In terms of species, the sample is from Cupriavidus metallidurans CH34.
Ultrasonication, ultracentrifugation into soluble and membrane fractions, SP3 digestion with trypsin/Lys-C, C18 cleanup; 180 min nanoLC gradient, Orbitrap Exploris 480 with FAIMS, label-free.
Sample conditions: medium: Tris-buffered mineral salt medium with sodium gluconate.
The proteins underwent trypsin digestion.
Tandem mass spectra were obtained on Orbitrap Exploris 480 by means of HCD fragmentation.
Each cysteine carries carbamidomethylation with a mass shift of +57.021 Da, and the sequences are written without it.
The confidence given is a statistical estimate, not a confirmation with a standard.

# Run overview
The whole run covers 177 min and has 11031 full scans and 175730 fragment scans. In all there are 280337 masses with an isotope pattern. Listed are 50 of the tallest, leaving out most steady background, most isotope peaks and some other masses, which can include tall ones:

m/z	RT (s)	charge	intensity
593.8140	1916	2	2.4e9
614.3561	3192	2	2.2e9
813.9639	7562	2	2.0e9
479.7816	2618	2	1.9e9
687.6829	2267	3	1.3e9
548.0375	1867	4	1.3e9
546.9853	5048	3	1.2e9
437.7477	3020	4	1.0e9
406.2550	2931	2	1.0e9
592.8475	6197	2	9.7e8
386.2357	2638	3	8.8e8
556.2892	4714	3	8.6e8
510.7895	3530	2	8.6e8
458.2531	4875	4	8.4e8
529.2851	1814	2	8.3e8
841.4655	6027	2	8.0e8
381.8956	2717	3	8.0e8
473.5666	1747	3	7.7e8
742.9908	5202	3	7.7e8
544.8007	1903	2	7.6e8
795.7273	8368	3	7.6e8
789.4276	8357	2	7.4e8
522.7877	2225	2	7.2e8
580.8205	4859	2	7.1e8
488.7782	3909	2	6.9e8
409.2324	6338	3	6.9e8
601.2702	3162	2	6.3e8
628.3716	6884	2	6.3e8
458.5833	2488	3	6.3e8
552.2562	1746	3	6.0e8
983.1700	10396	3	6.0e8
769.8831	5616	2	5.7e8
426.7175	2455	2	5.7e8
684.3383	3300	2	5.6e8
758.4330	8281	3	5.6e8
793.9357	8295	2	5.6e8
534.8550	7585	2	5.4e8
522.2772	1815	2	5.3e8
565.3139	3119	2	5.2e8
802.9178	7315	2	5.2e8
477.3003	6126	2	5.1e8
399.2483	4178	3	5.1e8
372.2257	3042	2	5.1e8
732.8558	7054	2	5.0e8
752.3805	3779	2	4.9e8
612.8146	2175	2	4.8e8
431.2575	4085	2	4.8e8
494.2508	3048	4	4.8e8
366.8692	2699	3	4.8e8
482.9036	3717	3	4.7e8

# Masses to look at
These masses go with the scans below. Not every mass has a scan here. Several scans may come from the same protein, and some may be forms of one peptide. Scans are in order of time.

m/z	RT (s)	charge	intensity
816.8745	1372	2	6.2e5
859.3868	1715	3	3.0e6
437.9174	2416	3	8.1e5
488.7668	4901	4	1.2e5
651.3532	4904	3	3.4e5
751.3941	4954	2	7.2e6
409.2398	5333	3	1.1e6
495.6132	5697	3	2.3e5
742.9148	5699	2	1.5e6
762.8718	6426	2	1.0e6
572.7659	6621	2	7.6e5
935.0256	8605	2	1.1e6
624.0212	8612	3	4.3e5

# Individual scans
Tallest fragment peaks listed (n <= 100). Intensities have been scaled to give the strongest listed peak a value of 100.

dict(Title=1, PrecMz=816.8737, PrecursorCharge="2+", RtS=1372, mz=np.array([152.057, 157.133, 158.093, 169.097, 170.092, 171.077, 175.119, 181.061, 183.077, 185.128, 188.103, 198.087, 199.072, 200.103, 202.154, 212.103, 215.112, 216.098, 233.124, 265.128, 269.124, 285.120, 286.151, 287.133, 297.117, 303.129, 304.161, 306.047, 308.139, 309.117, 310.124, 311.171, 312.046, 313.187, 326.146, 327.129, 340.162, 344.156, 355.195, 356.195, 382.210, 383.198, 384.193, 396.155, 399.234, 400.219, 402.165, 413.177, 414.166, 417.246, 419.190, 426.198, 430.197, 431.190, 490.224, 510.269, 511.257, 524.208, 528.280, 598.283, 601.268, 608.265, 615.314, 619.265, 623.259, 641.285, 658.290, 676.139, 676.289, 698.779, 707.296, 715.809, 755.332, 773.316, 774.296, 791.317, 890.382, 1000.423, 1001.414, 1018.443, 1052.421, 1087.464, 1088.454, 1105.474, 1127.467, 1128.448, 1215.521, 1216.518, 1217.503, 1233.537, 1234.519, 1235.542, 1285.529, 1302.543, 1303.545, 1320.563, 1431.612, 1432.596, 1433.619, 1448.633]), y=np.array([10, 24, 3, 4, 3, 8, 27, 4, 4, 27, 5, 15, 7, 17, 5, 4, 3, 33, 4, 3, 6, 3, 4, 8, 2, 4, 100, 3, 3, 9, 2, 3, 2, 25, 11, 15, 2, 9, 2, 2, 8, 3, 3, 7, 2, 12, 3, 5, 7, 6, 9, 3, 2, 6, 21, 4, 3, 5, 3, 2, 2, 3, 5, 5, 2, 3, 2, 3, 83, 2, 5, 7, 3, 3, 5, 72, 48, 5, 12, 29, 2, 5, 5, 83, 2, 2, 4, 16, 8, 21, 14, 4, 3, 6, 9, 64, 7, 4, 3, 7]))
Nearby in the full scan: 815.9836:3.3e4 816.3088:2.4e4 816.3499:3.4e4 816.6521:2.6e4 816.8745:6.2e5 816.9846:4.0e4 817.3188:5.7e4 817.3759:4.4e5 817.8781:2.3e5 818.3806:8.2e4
Best match: LAQSQSQVDGEADER
Confidence in the match: 99%
Assignments: a2 157.133, y1-NH3 158.093, y1 175.119, b2 185.128, int(QS-CO) 188.103, int(QS-H2O) 198.087, int(AQ) 200.103, int(QS) 216.098, int(SQS-H2O) 285.120, y2-H2O 286.151, y2-NH3 287.133, int(SQS) 303.129, y2 304.161, b3 313.187, int(QSQ-H2O) 326.146, int(QSQ) 344.156, b4-H2O 382.210, b4 400.219, y3-NH3 402.165, y3 419.190, int(QSQS) 431.190, y4 490.224, b5-H2O 510.269, b5-NH3 511.257, b5 528.280, b6-NH3 598.283, y11-H2O++ 608.265, b6 615.314, y5 619.265, y6 676.289, y13-H2O++ 715.809, y7-NH3 774.296, y7 791.317, y8 890.382, y9-H2O 1000.423, y9-NH3 1001.414, y9 1018.443, y10-H2O 1087.464, y10-NH3 1088.454, y10 1105.474, y11-H2O 1215.521, y11-NH3 1216.518, y11 1233.537, y12-H2O 1302.543, y12-NH3 1303.545, y12 1320.563, y13-NH3 1431.612, y13 1448.633

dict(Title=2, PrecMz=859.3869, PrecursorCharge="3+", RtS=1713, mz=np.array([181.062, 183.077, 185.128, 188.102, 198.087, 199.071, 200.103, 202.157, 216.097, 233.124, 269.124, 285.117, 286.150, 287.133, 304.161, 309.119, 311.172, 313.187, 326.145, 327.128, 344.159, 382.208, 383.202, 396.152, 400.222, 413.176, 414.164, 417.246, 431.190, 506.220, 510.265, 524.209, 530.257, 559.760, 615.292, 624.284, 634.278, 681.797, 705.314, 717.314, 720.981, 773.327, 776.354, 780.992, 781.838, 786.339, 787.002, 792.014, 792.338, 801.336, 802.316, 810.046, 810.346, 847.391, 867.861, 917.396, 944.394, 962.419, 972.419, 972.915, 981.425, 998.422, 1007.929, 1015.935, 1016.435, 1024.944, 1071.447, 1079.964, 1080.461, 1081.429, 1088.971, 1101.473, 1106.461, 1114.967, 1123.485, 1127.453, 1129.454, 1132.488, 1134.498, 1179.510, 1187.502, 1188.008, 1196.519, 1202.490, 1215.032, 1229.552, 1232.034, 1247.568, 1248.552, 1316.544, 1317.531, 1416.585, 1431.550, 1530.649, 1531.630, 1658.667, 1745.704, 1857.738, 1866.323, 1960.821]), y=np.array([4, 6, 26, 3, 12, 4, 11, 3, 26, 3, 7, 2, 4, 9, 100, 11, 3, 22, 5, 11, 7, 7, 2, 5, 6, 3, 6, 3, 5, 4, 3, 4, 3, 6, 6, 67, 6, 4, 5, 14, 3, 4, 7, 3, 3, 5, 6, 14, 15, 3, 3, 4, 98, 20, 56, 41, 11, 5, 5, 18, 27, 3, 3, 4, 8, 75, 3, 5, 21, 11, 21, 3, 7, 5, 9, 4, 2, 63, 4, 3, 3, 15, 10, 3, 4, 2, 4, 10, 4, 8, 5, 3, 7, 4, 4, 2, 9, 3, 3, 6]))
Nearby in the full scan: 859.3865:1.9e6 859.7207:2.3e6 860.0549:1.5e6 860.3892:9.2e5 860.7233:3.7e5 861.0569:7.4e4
Against scan 1, this peptide measures about 943.41 Da heavier. The peaks in common include that scan's b2, b3, b4 and y2.
Best match: LAQSQSQVDGEADERDAAAQSDER
Confidence in the match: 99%
Assignments: b2 185.128, int(QS-CO) 188.102, int(QS-H2O) 198.087, int(AQ) 200.103, int(QS) 216.097, y2-H2O 286.150, y2-NH3 287.133, y2 304.161, b3 313.187, y6-H2O++ 344.159, b4-H2O 382.208, b4 400.222, int(QSQS) 431.190, y4 506.220, b5-H2O 510.265, y10++ 559.760, y11++ 624.284, y5 634.278, y12++ 681.797, y6 705.314, y13++ 717.314, y14-NH3++ 773.327, y7 776.354, y14++ 781.838, y15-H2O++ 801.336, y15++ 810.346, y8 847.391, y16++ 867.861, y17++ 917.396, y9 962.419, y18-H2O++ 972.419, y18-NH3++ 972.915, y18++ 981.425, y19-H2O++ 1015.935, y19-NH3++ 1016.435, y19++ 1024.944, y20-H2O++ 1079.964, y20-NH3++ 1080.461, y20++ 1088.971, y21-H2O++ 1123.485, y21++ 1132.488, y22-H2O++ 1187.502, y22-NH3++ 1188.008, y22++ 1196.519, y11-H2O 1229.552, y23++ 1232.034, y11 1247.568, y13-NH3 1416.585

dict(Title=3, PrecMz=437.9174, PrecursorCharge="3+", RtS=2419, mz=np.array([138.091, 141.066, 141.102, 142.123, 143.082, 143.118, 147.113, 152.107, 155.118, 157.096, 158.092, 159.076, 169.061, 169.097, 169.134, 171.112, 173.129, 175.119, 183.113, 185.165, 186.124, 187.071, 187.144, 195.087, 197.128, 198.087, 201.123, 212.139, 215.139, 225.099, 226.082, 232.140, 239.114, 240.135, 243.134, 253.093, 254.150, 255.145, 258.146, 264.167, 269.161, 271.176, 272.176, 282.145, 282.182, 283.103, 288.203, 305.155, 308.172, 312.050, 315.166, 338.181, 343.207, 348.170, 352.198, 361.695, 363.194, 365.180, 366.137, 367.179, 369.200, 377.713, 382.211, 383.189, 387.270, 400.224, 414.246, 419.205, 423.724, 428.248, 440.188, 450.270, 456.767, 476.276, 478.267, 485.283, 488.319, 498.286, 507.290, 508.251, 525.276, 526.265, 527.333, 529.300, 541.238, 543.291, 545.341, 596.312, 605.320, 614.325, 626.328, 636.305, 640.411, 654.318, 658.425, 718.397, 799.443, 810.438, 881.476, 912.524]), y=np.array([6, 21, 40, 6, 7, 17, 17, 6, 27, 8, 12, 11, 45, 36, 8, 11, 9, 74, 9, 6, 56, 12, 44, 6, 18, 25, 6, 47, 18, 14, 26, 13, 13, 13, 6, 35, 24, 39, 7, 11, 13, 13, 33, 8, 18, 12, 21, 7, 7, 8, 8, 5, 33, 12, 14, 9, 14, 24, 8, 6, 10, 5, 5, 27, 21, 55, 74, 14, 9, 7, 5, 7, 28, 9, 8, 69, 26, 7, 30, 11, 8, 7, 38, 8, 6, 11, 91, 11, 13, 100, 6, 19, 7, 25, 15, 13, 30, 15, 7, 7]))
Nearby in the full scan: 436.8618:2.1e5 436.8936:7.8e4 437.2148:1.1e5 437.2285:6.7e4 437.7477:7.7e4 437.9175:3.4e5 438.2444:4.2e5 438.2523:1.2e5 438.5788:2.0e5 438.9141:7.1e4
Best match: LTHSSQIGTVLR
Confidence in the match: 99%
Assignments: y1-NH3 158.092, y1 175.119, a2 187.144, b2-H2O 197.128, b2 215.139, int(GTV-H2O) 240.135, int(GTV) 258.146, y5-H2O++ 264.167, y2-NH3 271.176, y2 288.203, b3 352.198, y3 387.270, y11+++ 400.224, int(HSSQ) 440.188, y4 488.319, b5-H2O 508.251, b5 526.265, y5-H2O 527.333, y5 545.341, a6 626.328, b6-H2O 636.305, y6-H2O 640.411, b6 654.318, y6 658.425

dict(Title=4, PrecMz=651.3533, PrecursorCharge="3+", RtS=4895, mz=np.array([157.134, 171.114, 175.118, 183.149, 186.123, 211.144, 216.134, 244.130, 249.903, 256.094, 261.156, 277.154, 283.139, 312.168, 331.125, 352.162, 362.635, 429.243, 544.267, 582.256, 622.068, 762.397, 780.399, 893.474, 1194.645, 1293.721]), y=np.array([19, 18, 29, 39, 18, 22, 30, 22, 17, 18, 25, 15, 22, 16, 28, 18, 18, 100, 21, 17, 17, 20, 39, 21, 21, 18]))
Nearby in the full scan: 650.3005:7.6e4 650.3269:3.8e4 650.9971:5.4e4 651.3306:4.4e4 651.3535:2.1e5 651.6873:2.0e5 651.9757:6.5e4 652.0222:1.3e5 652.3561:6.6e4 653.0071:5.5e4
Best match: SKGGSEIVTSILHVDPANK
Confidence in the match: 90%
Assignments: int(KG) 186.123, b2 216.134, y2-NH3 244.130, y2 261.156, int(PAN) 283.139, b4-H2O 312.168, int(GGSE) 331.125, int(HVD) 352.162, y4 429.243, y5 544.267, b15++ 762.397, y7 780.399, y8 893.474, y11 1194.645, y12 1293.721

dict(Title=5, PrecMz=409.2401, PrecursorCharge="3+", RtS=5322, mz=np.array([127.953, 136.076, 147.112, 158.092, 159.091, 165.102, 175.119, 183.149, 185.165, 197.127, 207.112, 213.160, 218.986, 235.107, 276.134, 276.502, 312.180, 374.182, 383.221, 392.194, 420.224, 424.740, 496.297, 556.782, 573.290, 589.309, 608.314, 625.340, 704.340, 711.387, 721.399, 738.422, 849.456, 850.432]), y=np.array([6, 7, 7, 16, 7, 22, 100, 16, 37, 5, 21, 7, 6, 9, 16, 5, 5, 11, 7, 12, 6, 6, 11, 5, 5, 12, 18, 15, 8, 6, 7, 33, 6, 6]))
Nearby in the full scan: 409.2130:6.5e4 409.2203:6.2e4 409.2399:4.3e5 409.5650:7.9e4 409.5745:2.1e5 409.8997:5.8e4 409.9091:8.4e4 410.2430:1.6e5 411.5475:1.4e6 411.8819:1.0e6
Best match: LVFQLELAHR
Confidence in the match: 99%
Assignments: y1-NH3 158.092, y1 175.119, a2 185.165, b2 213.160, int(FQ) 276.134, y2 312.180, y3 383.221, y7-H2O++ 424.740, y4 496.297, y5-NH3 608.314, y5 625.340, y6-NH3 721.399, y6 738.422, y7-NH3 849.456

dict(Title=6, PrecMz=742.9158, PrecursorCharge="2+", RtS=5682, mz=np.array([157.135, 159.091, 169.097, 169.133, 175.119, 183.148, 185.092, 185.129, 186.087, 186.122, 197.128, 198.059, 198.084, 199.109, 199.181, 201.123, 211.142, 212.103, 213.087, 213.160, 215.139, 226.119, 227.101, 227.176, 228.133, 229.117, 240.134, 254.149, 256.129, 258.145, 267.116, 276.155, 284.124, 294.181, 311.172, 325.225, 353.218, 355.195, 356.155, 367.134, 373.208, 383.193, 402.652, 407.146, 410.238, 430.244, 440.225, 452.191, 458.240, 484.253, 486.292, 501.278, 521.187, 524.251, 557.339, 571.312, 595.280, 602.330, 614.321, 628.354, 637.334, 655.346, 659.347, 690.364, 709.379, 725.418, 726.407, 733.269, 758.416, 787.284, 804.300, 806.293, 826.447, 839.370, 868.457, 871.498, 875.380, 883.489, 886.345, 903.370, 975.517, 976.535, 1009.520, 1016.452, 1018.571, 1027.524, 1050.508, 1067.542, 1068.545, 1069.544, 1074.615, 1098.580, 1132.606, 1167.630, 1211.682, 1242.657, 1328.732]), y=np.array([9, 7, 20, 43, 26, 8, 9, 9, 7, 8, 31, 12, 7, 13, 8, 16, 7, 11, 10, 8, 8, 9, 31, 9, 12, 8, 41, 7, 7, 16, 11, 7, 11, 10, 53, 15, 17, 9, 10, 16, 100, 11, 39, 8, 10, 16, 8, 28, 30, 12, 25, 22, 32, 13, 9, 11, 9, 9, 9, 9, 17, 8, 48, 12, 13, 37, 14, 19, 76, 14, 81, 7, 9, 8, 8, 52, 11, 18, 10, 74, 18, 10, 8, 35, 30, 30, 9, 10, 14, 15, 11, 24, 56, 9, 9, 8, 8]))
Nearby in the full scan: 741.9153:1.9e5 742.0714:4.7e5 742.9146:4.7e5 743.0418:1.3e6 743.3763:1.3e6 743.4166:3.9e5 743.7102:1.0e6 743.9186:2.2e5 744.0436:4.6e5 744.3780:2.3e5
Best match: GVPVNFIVGTPGATR
Confidence in the match: 99%
Assignments: y1 175.119, int(PGA) 226.119, int(VGT-H2O) 240.134, b3 254.149, int(GTP) 256.129, int(VGT) 258.145, int(PVN) 311.172, a4 325.225, b4 353.218, int(VGTP) 355.195, int(VPVN) 410.238, int(PVNF) 458.240, y5-NH3 484.253, y5 501.278, y6 602.330, b6 614.321, y7 659.347, y8 758.416, y9 871.498, y10 1018.571, y11 1132.606, y13 1328.732
Probably co-isolated: M(ox)MGANPDAVLIAGSGTPAALPEK, charge 3, m/z 743.04; its peaks: y2 276.155, y3 373.208, y4 486.292, b5 521.187, y7 725.418, b7 733.269, b8 804.300, y9 883.489, b9 903.370, b10 1016.452, y12 1098.580

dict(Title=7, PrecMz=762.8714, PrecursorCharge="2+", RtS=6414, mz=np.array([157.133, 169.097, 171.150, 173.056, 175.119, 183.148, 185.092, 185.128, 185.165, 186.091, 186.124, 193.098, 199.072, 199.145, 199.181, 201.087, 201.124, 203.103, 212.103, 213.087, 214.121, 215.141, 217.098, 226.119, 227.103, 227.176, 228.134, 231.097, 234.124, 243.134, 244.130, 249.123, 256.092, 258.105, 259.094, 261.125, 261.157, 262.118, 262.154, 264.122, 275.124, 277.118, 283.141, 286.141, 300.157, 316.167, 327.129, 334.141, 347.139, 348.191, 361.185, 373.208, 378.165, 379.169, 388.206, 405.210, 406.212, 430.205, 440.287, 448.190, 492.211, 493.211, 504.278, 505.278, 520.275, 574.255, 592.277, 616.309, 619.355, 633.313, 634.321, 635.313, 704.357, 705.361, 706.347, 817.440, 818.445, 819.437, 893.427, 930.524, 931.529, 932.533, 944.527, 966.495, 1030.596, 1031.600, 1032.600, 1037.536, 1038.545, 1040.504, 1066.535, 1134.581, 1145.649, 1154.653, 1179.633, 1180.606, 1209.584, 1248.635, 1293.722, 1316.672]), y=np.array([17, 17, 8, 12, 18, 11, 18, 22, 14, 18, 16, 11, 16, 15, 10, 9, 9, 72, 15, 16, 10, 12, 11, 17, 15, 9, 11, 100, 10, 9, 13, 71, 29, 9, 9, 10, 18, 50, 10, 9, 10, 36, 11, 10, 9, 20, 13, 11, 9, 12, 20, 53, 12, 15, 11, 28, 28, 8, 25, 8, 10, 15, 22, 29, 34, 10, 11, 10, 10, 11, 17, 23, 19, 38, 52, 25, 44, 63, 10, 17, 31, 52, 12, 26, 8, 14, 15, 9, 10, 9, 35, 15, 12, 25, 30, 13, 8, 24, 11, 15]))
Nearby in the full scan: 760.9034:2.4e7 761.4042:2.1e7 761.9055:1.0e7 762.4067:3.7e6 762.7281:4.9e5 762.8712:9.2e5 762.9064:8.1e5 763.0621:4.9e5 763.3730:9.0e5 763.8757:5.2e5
Best match: FEGGPAFIADFPEK
Confidence in the match: 99%
Assignments: int(GGP) 212.103, int(GPA) 226.119, a2 249.123, b2 277.118, int(GGPA) 283.141, int(IAD) 300.157, int(PAF) 316.167, b3 334.141, y3 373.208, y4 520.275, y12-NH3++ 616.309, y5 635.313, y6 706.347, y7 819.437, y8 966.495, y9 1037.536, y9 iso1 1038.545, y10 1134.581, y12 1248.635

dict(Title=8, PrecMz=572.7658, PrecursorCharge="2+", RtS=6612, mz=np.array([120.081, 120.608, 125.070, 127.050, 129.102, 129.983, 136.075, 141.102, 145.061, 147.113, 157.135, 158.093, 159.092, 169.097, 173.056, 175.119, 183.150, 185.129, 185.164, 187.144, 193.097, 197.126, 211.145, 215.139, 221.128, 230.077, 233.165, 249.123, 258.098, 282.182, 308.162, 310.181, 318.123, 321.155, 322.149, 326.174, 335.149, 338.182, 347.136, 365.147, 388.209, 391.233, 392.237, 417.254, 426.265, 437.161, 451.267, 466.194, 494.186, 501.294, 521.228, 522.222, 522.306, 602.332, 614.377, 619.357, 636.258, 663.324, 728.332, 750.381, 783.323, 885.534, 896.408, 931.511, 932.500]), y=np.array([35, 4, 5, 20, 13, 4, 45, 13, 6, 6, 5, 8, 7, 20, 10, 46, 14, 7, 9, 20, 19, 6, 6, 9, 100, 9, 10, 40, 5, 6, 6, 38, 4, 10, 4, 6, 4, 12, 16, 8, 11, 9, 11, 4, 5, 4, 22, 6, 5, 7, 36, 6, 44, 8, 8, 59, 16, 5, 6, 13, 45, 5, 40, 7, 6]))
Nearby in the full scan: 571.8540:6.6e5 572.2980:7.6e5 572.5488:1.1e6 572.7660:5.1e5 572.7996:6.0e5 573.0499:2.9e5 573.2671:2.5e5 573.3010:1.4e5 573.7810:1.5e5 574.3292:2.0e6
Best match: TFIFDWCR
Confidence in the match: 99%
Assignments: imm(F) 120.081, y1-NH3 158.093, imm(W) 159.092, y1 175.119, a2 221.128, b2 249.123, y2-NH3 318.123, y2 335.149, y3 521.228, y4 636.258, y5 783.323, y6 896.408
Probably co-isolated: GDGYTILIHHIGMSTAPALYR, charge 4, m/z 572.30; its peaks: b2 173.056, b3 230.077, y2 338.182, y3 451.267, b5 494.186, y4 522.306, y5 619.357

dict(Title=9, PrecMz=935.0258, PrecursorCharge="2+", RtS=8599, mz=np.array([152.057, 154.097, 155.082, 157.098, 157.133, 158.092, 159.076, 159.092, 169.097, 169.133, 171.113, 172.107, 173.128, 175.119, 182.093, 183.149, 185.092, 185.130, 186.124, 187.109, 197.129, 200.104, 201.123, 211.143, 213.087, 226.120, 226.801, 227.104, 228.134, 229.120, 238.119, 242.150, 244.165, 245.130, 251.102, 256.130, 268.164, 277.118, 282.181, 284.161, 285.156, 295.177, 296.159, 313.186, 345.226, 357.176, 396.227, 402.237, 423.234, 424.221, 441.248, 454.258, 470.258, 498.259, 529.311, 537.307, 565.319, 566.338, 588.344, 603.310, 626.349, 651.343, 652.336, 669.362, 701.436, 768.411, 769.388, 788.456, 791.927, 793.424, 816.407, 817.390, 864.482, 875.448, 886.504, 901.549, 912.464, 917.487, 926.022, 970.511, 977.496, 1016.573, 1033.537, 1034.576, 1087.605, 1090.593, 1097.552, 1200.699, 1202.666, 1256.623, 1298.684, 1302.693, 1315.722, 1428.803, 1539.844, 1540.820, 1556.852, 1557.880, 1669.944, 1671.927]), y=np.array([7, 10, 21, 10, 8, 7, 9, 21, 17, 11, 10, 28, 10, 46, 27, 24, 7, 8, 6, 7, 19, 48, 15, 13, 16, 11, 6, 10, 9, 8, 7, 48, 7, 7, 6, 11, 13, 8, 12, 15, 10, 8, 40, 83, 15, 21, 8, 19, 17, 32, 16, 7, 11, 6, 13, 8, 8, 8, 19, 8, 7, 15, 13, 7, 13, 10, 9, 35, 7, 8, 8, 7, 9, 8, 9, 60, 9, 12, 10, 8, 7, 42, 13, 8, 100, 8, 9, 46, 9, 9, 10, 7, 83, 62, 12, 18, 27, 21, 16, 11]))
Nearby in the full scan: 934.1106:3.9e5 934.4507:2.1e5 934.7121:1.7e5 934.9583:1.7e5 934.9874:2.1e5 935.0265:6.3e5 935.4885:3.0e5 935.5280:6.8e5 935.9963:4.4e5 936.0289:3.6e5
Best match: QALQLDIADLSLSGVGLR
Confidence in the match: 99%
Assignments: int(GV) 157.098, int(AL-CO) 157.133, y1-NH3 158.092, int(GL) 171.113, a2 172.107, int(LS-CO) 173.128, y1 175.119, b2-H2O 182.093, int(AL) 185.130, b2 200.104, int(LS) 201.123, int(LD) 229.120, int(LQ) 242.150, b3-H2O 295.177, b3-NH3 296.159, b3 313.186, y3 345.226, int(QLD) 357.176, b4-H2O 423.234, b4-NH3 424.221, b4 441.248, int(LQLD) 470.258, b5-NH3 537.307, y6 588.344, b6-H2O 651.343, b6-NH3 652.336, b6 669.362, y7 701.436, y8 788.456, y9 901.549, parent-H2O++ 926.022, y10 1016.573, y11 1087.605, y12 1200.699, y13-NH3 1298.684, y13 1315.722, y14 1428.803, y15-NH3 1539.844, y15 1556.852, y16 1669.944

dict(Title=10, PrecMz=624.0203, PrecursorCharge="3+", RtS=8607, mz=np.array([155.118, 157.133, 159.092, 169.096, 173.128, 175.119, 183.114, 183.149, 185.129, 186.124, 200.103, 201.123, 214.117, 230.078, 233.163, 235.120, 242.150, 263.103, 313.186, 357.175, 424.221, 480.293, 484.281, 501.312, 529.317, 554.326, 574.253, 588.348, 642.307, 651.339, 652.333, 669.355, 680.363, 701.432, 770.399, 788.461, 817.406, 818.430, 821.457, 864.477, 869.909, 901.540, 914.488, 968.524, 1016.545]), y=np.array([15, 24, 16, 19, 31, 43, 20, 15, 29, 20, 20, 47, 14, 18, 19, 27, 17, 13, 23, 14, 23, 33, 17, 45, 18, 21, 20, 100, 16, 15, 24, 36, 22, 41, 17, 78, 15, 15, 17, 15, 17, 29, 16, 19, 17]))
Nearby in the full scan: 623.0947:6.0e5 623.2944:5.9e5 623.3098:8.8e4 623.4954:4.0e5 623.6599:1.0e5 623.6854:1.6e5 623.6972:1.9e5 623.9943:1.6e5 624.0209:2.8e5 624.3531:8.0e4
Best match: QALQLDIADLSLSGVGLR at M+1
Confidence in the match: 99%
Assignments: int(AL-CO) 157.133, int(LS-CO) 173.128, y1 175.119, int(LS-H2O) 183.114, int(AL) 185.129, b2 200.103, int(LS) 201.123, int(GVG) 214.117, int(LQ) 242.150, b3 313.186, int(QLD) 357.175, b4-NH3 424.221, y5-NH3 484.281, y5 501.312, b5 554.326, y6 588.348, b6-H2O 651.339, b6-NH3 652.333, b6 669.355, y7 701.432, y8 788.461, y9 901.540, b9 968.524

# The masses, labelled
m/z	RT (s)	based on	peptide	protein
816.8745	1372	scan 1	LAQSQSQVDGEADER	ycgR
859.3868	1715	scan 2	LAQSQSQVDGEADERDAAAQSDER	ycgR
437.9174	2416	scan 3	LTHSSQIGTVLR	ycgR
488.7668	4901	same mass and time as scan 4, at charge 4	SKGGSEIVTSILHVDPANK	ycgR
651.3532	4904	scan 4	SKGGSEIVTSILHVDPANK	ycgR
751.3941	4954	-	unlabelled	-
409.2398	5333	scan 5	LVFQLELAHR	ycgR
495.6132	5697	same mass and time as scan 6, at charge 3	GVPVNFIVGTPGATR	ycgR
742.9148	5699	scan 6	GVPVNFIVGTPGATR	ycgR
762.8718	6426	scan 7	FEGGPAFIADFPEK	ycgR
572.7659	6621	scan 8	TFIFDWCR	ycgR
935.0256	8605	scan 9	QALQLDIADLSLSGVGLR	ycgR
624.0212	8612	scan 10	QALQLDIADLSLSGVGLR at M+1	ycgR

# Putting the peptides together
- Scans 1, 2, 3, 4, 5, 6, 7, 8, 9 and 10: 9 peptides of Flagellar brake protein YcgR (ycgR, Q1LAQ0). These scans cover residues 11-34, 37-48, 61-87, 109-137, 169-186 and 254-263 of its 264 residues.